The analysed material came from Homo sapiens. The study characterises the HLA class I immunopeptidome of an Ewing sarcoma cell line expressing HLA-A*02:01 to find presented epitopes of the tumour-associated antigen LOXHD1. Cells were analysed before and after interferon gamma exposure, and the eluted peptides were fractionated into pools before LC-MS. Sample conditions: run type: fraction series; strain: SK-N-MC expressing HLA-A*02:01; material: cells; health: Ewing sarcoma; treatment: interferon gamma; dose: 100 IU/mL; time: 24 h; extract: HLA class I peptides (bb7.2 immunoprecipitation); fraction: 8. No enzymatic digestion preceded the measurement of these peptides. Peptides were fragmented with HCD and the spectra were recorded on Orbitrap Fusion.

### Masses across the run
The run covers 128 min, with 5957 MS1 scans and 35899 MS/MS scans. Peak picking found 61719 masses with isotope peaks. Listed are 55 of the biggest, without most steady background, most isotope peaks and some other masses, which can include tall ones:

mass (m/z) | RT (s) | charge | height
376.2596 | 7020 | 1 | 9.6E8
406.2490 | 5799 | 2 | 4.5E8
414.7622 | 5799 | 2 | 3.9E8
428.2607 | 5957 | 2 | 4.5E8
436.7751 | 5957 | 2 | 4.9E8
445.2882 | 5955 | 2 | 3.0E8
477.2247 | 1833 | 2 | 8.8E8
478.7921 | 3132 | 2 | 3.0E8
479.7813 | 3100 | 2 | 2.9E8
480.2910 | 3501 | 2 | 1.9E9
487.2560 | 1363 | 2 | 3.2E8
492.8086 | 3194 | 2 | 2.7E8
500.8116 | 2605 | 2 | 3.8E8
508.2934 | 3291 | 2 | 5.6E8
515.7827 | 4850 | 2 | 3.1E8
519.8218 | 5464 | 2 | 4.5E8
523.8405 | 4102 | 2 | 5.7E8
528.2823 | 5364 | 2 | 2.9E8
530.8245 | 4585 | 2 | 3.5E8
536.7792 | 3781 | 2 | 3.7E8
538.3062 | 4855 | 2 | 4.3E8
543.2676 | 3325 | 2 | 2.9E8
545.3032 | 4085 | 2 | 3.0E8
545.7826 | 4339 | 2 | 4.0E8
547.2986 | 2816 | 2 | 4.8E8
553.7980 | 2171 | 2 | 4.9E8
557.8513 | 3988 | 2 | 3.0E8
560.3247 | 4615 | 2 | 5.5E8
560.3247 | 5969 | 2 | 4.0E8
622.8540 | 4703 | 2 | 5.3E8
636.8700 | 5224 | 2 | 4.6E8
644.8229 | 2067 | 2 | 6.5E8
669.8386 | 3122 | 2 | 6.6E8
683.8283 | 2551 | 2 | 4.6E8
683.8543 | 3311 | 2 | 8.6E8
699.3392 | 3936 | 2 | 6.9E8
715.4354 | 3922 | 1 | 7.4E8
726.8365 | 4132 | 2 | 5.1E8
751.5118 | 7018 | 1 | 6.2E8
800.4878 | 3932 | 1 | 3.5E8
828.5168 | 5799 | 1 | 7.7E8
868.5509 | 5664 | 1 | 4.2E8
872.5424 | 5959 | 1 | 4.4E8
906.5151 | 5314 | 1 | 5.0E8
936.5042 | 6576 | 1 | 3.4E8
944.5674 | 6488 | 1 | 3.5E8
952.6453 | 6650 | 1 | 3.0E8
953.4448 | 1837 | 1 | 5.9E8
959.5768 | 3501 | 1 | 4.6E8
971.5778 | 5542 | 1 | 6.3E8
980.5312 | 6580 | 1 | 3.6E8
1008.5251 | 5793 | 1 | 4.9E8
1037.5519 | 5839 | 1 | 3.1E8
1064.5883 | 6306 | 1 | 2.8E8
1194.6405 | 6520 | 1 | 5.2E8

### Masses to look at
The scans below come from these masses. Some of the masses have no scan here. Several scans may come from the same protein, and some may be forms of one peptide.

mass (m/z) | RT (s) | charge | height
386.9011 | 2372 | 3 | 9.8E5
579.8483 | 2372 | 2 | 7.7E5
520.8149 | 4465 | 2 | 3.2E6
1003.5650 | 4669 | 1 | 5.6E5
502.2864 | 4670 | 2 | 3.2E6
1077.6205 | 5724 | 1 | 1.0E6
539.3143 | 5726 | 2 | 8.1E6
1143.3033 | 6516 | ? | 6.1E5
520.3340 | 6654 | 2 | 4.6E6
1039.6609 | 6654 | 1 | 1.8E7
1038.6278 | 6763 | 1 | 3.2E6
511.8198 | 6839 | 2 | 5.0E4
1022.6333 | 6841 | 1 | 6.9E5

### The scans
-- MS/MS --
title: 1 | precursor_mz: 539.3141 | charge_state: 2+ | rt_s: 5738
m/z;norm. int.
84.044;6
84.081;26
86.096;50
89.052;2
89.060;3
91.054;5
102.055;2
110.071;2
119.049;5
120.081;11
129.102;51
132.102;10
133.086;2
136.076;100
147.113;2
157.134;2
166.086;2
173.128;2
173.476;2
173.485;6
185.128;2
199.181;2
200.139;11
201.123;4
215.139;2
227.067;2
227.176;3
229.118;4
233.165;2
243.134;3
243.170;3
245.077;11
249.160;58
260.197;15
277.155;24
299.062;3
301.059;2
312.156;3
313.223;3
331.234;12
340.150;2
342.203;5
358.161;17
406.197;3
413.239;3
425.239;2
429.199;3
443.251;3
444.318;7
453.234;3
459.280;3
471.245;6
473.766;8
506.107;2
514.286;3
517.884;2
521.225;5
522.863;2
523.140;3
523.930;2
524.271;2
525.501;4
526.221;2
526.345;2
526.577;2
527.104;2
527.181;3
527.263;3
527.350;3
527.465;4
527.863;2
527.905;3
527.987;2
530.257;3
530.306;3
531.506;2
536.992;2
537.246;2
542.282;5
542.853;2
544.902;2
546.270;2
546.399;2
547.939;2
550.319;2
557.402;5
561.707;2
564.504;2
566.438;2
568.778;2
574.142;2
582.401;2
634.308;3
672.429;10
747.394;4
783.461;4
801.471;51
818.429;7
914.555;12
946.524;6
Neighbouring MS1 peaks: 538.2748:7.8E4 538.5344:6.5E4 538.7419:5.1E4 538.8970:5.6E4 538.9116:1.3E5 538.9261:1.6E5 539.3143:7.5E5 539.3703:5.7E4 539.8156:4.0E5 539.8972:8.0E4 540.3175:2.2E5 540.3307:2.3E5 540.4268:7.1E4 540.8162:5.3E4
Rank 1: YLEDILAKL
Certainty: secure
Protein: ATP-dependent RNA helicase DHX30 (DHX30, Q7L2E3)
Annotated peaks: imm(E-H2O) 84.04, imm(K-NH3) 84.08, imm(L/I) 86.10, imm(E) 102.06, y1 132.10, imm(Y) 136.08, LA-CO internal 157.13, LA internal 185.13, IL-CO internal 199.18, AK internal 200.14, DI-CO internal 201.12, LE-CO internal 215.14, ED-H2O internal 227.07, IL internal 227.18, DI internal 229.12, LE internal 243.13, y2-NH3 243.17, ED internal 245.08, a2 249.16, y2 260.20, b2 277.16, y3-H2O 313.22, y3 331.23, LED-H2O internal 340.15, DIL internal 342.20, LED internal 358.16, b3 406.20, DILA internal 413.24, y4 444.32, LEDI internal 471.25, b8^2 473.77, b4 521.23, p-H2O^2 530.31, y5 557.40, b5 634.31, y6 672.43, b6 747.39, y7-H2O 783.46, y7 801.47, b7 818.43, y8 914.56, b8 946.52

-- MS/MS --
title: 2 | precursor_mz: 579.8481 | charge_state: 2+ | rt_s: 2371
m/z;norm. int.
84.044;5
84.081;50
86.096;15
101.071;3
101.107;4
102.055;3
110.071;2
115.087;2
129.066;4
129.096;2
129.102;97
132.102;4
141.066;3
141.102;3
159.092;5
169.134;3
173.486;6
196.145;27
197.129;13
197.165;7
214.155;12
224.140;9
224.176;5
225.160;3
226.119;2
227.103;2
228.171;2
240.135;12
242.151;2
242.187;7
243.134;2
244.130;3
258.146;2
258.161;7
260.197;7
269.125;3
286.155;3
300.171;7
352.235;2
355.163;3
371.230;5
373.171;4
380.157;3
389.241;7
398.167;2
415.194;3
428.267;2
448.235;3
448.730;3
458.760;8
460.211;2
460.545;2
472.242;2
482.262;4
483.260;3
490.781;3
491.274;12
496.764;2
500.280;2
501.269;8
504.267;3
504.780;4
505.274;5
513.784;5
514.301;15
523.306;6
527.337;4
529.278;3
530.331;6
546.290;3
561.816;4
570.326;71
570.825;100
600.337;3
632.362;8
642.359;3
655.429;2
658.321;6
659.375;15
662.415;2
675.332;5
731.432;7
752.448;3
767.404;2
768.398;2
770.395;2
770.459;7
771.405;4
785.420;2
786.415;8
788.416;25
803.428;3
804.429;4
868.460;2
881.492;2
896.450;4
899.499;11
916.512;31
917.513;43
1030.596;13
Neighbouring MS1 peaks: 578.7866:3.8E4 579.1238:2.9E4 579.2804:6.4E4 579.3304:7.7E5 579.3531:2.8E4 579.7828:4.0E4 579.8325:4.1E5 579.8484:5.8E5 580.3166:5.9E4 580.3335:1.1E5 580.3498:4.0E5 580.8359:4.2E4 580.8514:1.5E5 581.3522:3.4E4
Rank 1: KLWVKDEKL
Certainty: secure
Protein: Kinesin-like protein KIF23 (KIF23, Q02241)
Annotated peaks: imm(E-H2O) 84.04, imm(K-NH3) 84.08, imm(L/I) 86.10, a1 101.11, imm(E) 102.06, y1 132.10, imm(W) 159.09, b2-H2O 224.18, b2-NH3 225.16, b2 242.19, y2 260.20, KDE-H2O internal 355.16, y3-H2O 371.23, KDE internal 373.17, y3 389.24, b3 428.27, VKDE internal 472.24, KDEK internal 501.27, y4 504.27, b8^2 514.30, b4 527.34, WVKD internal 529.28, y5 632.36, b5 655.43, y6 731.43, b6-H2O 752.45, b6 770.46, b7-H2O 881.49, b7 899.50, y7 917.51, y8 1030.60

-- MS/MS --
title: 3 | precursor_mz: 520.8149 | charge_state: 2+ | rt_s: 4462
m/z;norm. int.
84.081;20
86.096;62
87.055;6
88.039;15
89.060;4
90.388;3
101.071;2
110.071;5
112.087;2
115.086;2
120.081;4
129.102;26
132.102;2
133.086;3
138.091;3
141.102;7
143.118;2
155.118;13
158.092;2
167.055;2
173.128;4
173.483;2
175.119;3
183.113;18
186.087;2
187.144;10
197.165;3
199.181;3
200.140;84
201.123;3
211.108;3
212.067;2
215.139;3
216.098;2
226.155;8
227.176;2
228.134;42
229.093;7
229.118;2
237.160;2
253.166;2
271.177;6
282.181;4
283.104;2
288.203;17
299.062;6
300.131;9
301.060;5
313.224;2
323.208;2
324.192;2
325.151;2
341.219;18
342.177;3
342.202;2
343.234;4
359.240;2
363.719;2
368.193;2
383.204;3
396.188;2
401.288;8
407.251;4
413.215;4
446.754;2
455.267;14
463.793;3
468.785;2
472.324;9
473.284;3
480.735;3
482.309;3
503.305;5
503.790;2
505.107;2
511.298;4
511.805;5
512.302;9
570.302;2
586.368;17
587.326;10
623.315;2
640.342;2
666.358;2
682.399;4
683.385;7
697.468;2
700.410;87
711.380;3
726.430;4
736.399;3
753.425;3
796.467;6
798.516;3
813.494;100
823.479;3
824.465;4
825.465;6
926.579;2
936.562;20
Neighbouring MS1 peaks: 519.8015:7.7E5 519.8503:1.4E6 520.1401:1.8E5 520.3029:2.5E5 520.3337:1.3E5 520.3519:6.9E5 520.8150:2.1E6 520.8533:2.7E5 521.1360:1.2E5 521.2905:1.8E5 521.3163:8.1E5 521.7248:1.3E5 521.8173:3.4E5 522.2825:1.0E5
Rank 1: NLLNNAIRL
Certainty: secure
Protein: Nuclear pore complex protein Nup160 (NUP160, Q12769)
Annotated peaks: imm(L/I) 86.10, a1 87.06, imm(R-NH3) 112.09, y1 132.10, NA-CO internal 158.09, NA internal 186.09, LL-CO internal 199.18, a2 200.14, b2-NH3 211.11, LL internal 227.18, b2 228.13, NN internal 229.09, y2-NH3 271.18, y2 288.20, NNA internal 300.13, a3 313.22, b3-H2O 323.21, b3-NH3 324.19, b3 341.22, LNN internal 342.18, y3 401.29, y7^2 407.25, LNNA internal 413.22, b8-NH3^2 446.75, b4 455.27, y8^2 463.79, y4 472.32, p-H2O^2 511.81, p-NH3^2 512.30, y5 586.37, b6-NH3 623.32, b6 640.34, y6-NH3 683.39, y6 700.41, b7-NH3 736.40, b7 753.43, y7-NH3 796.47, y7 813.49, y8 926.58

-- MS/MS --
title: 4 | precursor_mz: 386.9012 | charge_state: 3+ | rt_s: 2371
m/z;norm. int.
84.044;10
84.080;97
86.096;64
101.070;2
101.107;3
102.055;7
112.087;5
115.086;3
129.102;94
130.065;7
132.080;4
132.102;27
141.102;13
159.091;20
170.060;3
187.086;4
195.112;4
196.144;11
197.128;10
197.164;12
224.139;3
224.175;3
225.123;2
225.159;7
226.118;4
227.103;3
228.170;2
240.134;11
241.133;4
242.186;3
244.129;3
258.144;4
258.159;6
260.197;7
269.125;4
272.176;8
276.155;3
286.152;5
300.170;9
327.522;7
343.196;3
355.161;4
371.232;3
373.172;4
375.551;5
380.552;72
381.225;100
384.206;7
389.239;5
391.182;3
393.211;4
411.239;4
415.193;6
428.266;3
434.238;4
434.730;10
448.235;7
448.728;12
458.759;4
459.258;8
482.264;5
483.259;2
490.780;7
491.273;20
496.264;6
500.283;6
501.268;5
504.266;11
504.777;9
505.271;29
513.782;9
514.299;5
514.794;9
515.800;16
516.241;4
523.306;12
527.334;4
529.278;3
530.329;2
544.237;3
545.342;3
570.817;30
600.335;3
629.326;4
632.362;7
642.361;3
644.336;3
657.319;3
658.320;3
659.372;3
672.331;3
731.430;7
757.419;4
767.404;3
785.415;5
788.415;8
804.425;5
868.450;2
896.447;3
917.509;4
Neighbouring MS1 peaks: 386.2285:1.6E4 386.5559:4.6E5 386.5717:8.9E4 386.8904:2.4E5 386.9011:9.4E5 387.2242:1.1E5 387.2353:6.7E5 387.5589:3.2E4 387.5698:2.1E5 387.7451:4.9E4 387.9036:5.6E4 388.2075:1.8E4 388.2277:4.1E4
Same neutral mass as scan 2, at another charge and at about the same time. Shared peaks include that scan's b8^2, y1, y2, y3, y4, y5, y6 and y7.
Rank 1: KLWVKDEKL
Certainty: secure
Protein: Kinesin-like protein KIF23 (KIF23, Q02241)
Annotated peaks: imm(E-H2O) 84.04, imm(K-NH3) 84.08, imm(L/I) 86.10, a1 101.11, imm(E) 102.06, y1 132.10, imm(W) 159.09, b2-H2O 224.18, b2-NH3 225.16, b2 242.19, y2 260.20, VKD internal 343.20, KDE-H2O internal 355.16, y3-H2O 371.23, KDE internal 373.17, p-NH3^3 381.23, y3 389.24, b3-NH3 411.24, b3 428.27, y7^2 459.26, KDEK internal 501.27, y4 504.27, b8^2 514.30, y8^2 515.80, b4 527.33, WVKD internal 529.28, y5 632.36, y6 731.43, y7 917.51

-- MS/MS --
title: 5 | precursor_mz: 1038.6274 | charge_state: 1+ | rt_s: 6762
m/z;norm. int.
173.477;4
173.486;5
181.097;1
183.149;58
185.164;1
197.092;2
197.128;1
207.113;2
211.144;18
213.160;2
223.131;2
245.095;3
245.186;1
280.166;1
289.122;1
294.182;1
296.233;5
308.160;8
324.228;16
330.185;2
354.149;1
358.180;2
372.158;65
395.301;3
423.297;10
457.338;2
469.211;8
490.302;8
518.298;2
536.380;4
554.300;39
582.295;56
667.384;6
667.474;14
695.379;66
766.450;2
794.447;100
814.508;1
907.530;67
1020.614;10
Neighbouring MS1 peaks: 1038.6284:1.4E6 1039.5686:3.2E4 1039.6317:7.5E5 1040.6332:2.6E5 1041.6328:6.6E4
Rank 1: [-17.0265]-QLM[+15.9949]PIIVLI
Certainty: secure
Protein: DnaJ homolog subfamily B member 14 (DNAJB14, Q8TBM8)
Annotated peaks: PI-CO internal 183.15, IV-CO internal 185.16, a2 197.13, PI internal 211.14, IV internal 213.16, M[+15.9949]P internal 245.10, y2 245.19, b3-CH4SO 308.16, PII internal 324.23, LM[+15.9949]P internal 358.18, b3 372.16, PIIV internal 423.30, y4 457.34, b4 469.21, b5-CH4SO 518.30, PIIVL internal 536.38, a5 554.30, b5 582.30, a6 667.38, y6 667.47, b6 695.38, a7 766.45, b7 794.45, y7 814.51, b8 907.53, p-H2O 1020.61

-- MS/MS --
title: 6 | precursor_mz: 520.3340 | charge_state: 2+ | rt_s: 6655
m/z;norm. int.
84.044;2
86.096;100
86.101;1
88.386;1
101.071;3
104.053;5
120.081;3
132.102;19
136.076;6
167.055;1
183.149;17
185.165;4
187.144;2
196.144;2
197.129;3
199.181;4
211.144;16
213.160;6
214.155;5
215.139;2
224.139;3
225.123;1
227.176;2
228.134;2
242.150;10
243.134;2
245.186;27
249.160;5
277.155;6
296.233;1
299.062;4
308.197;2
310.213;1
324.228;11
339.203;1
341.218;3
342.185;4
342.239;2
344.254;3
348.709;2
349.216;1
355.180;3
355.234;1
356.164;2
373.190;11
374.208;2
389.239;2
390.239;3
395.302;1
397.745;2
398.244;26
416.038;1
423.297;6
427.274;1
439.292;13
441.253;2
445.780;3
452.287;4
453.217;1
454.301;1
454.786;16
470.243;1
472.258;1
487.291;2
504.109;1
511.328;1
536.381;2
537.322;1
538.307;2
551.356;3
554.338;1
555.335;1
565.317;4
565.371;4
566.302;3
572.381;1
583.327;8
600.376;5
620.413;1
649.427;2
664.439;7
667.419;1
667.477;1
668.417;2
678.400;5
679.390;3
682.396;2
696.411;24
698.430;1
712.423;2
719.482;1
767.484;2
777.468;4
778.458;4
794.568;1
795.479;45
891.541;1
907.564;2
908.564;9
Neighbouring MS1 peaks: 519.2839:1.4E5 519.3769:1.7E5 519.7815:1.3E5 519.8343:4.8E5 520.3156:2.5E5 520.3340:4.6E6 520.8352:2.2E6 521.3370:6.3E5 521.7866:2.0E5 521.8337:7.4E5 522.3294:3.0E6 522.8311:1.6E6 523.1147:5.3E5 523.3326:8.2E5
Compared with scan 5, the neutral mass is about 1.03 Da heavier. Shared peaks include that scan's y2 and y6. Shifted by that mass: scan 5's b3 to 373.19, b4 to 470.24, b5 to 583.33, b6 to 696.41, b7 to 795.48.
Rank 1: QLMPIIVLI
Certainty: secure
Protein: DnaJ homolog subfamily B member 14 (DNAJB14, Q8TBM8)
Annotated peaks: imm(Q-NH3) 84.04, imm(L/I) 86.10, a1 101.07, imm(M) 104.05, y1 132.10, PI-CO internal 183.15, IV-CO internal 185.17, PI internal 211.14, IV internal 213.16, a2 214.16, b2-H2O 224.14, b2-NH3 225.12, y2-H2O 227.18, b2 242.15, y2 245.19, PII internal 324.23, LMP internal 342.19, y3 344.25, b3-H2O 355.18, b3-NH3 356.16, b3 373.19, PIIV internal 423.30, b4-NH3 453.22, b4 470.24, p-H2O^2 511.33, PIIVL internal 536.38, a5 555.34, b5-H2O 565.32, b5-NH3 566.30, b5 583.33, y6 667.48, a6 668.42, b6-H2O 678.40, b6-NH3 679.39, b6 696.41, a7 767.48, b7-H2O 777.47, b7-NH3 778.46, b7 795.48, b8-NH3 891.54, b8 908.56

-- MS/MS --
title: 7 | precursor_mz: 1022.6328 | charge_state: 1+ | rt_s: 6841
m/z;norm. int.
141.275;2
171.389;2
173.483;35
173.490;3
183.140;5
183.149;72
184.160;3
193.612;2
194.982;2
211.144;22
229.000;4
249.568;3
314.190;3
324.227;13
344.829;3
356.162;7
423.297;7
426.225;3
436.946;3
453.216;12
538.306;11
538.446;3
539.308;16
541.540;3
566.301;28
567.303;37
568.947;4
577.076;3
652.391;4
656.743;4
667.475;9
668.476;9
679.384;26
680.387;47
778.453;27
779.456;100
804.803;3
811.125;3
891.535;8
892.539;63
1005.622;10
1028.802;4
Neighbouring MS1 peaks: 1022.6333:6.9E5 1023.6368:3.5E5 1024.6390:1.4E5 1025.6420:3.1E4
Against scan 5, this peptide measures about 15.99 Da lighter. Recurring here: that scan's y6. Moved by the same mass: scan 5's b3 to 356.16, b4 to 453.22, b5 to 566.30, b6 to 679.38, b7 to 778.45.
Rank 1: [-17.0265]-QLMPIIVLI
Certainty: secure
Protein: DnaJ homolog subfamily B member 14 (DNAJB14, Q8TBM8)
Annotated peaks: PII internal 324.23, b3 356.16, PIIV internal 423.30, b4 453.22, a5 538.31, b5 566.30, y6 667.48, b6 679.38, b7 778.45, b8 891.54

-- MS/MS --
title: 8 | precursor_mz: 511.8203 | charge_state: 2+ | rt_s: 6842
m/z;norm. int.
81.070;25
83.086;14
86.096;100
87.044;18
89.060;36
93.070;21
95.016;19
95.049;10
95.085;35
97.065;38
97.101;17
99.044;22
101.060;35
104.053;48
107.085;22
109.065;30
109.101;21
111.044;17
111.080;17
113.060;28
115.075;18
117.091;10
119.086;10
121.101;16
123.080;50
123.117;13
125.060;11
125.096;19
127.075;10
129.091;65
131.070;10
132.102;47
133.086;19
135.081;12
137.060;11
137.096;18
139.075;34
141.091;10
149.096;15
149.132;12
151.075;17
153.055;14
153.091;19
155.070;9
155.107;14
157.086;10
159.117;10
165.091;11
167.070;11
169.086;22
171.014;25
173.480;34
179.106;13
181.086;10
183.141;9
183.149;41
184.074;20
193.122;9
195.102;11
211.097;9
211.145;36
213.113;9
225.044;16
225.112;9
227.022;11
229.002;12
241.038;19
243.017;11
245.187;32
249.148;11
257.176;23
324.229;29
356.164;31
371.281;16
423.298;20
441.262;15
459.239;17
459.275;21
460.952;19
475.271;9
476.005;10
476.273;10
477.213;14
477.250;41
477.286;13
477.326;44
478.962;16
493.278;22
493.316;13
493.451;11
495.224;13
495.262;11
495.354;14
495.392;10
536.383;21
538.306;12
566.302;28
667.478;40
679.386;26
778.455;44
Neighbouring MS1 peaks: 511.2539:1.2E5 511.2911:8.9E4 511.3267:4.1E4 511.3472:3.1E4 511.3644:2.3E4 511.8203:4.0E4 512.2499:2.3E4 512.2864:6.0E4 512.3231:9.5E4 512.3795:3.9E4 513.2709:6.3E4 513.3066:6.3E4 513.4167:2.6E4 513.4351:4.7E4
The same neutral mass as scan 7, in a different charge state and at about the same time. Shared peaks include that scan's b3, b5, b6, b7 and y6.
Rank 1: [-17.0265]-QLMPIIVLI
Certainty: probable
Protein: DnaJ homolog subfamily B member 14 (DNAJB14, Q8TBM8)
Annotated peaks: imm(L/I) 86.10, imm(M) 104.05, y1 132.10, y2 245.19, b3 356.16, a5 538.31, b5 566.30, y6 667.48, b6 679.39, b7 778.46

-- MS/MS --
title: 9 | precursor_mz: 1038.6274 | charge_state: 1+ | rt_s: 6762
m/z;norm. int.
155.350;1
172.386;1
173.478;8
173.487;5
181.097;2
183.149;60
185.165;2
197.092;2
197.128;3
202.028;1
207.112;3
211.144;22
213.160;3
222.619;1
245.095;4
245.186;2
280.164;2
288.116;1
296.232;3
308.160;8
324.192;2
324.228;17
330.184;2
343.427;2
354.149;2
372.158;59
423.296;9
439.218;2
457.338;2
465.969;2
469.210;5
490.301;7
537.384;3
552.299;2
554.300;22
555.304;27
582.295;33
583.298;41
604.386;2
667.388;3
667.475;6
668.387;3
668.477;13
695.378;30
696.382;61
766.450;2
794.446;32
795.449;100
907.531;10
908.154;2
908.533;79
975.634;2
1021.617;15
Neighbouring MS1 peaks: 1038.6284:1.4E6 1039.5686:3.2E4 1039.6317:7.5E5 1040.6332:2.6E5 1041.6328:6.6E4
The same precursor as scan 5 and at about the same time. The peaks in common include scan 5's b4, b5, b6, b7, b8, y2, y4 and y6.
Rank 1: [-17.0265]-QLM[+15.9949]PIIVLI
Certainty: secure
Protein: DnaJ homolog subfamily B member 14 (DNAJB14, Q8TBM8)
Annotated peaks: a2 197.13, y2 245.19, b3-CH4SO 308.16, PII internal 324.23, b3 372.16, PIIV internal 423.30, y4 457.34, b4 469.21, a5 554.30, b5 582.30, a6 667.39, y6 667.48, b6 695.38, a7 766.45, b7 794.45, b8 907.53

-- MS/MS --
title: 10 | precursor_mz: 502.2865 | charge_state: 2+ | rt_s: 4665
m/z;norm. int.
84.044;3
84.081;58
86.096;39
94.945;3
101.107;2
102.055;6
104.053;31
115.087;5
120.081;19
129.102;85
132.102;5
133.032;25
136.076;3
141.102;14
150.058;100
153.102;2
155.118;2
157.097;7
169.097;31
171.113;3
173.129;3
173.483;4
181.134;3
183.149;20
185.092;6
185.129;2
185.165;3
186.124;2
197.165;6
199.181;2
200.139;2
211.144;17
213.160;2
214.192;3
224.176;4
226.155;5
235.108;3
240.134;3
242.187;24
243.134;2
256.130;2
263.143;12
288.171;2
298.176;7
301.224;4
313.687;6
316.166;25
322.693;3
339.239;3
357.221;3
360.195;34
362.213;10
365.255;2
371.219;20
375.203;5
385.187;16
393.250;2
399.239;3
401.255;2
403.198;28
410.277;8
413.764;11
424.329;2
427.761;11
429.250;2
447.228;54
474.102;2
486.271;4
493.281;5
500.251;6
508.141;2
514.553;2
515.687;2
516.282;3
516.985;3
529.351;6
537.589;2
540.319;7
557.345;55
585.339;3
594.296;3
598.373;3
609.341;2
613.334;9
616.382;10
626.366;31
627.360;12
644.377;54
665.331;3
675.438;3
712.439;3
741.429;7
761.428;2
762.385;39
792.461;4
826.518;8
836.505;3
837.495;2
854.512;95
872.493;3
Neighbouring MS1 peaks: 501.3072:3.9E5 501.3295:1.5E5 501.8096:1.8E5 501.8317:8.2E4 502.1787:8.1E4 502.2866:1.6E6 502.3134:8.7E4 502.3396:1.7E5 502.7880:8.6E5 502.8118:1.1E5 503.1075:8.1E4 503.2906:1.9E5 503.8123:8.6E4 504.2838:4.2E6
Rank 1: KLPAFSPLM
Certainty: secure
Protein: ADP-ribosylation factor-binding protein GGA2 (GGA2, Q9UJY4)
Annotated peaks: imm(K-NH3) 84.08, imm(L/I) 86.10, a1 101.11, imm(M) 104.05, imm(F) 120.08, PA-CO internal 141.10, y1 150.06, SP-CO internal 157.10, PA internal 169.10, LP-CO internal 183.15, SP internal 185.09, LP internal 211.14, a2 214.19, b2-H2O 224.18, FS internal 235.11, b2 242.19, y2 263.14, SPL internal 298.18, b6-H2O^2 313.69, PAF internal 316.17, b6^2 322.69, b3 339.24, y3 360.20, b7-H2O^2 362.21, b7^2 371.22, b4-NH3 393.25, PAFS internal 403.20, b4 410.28, b8^2 427.76, LPAF internal 429.25, y4 447.23, p-H2O^2 493.28, PAFSP internal 500.25, a5 529.35, b5-NH3 540.32, b5 557.35, y5 594.30, PAFSPL internal 613.33, a6 616.38, b6-H2O 626.37, b6 644.38, y6 665.33, b7 741.43, y7 762.39, a8 826.52, b8-H2O 836.51, b8-NH3 837.50, b8 854.51

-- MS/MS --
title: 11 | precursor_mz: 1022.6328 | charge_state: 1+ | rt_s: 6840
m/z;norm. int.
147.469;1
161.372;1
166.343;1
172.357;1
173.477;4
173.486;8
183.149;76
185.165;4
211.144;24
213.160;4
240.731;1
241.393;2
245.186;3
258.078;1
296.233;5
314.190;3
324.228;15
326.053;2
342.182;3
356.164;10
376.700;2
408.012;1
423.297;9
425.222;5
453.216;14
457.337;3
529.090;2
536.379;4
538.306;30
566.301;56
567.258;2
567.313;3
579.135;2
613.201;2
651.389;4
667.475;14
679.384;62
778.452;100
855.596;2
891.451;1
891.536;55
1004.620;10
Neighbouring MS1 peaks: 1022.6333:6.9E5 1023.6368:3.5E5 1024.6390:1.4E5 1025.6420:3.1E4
Same precursor as scan 7 and at about the same time. Shared peaks include scan 7's b3, b4, b5, b6, b7, b8 and y6.
Rank 1: [-17.0265]-QLMPIIVLI
Certainty: secure
Protein: DnaJ homolog subfamily B member 14 (DNAJB14, Q8TBM8)
Annotated peaks: PI-CO internal 183.15, IV-CO internal 185.17, PI internal 211.14, IV internal 213.16, y2 245.19, PII internal 324.23, LMP internal 342.18, b3 356.16, PIIV internal 423.30, a4 425.22, b4 453.22, y4 457.34, PIIVL internal 536.38, a5 538.31, b5 566.30, a6 651.39, y6 667.48, b6 679.38, b7 778.45, b8 891.54, p-H2O 1004.62

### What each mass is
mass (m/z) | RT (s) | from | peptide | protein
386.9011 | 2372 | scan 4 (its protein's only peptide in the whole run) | KLWVKDEKL | KIF23 (rests on one peptide)
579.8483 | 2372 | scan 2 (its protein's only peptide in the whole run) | KLWVKDEKL | KIF23 (rests on one peptide)
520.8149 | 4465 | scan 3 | NLLNNAIRL | NUP160
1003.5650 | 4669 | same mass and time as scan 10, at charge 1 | KLPAFSPLM | GGA2
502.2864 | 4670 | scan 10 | KLPAFSPLM | GGA2
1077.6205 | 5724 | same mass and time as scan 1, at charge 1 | YLEDILAKL | DHX30
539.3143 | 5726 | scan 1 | YLEDILAKL | DHX30
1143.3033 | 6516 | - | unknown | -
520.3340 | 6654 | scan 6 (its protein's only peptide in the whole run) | QLMPIIVLI | DNAJB14 (rests on one peptide)
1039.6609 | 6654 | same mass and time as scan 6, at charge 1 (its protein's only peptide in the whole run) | QLMPIIVLI | DNAJB14 (rests on one peptide)
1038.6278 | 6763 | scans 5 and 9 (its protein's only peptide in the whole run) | [-17.0265]-QLM[+15.9949]PIIVLI | DNAJB14 (rests on one peptide)
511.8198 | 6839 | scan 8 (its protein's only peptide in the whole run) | [-17.0265]-QLMPIIVLI | DNAJB14 (rests on one peptide)
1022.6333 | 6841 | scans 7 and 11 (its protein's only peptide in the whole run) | [-17.0265]-QLMPIIVLI | DNAJB14 (rests on one peptide)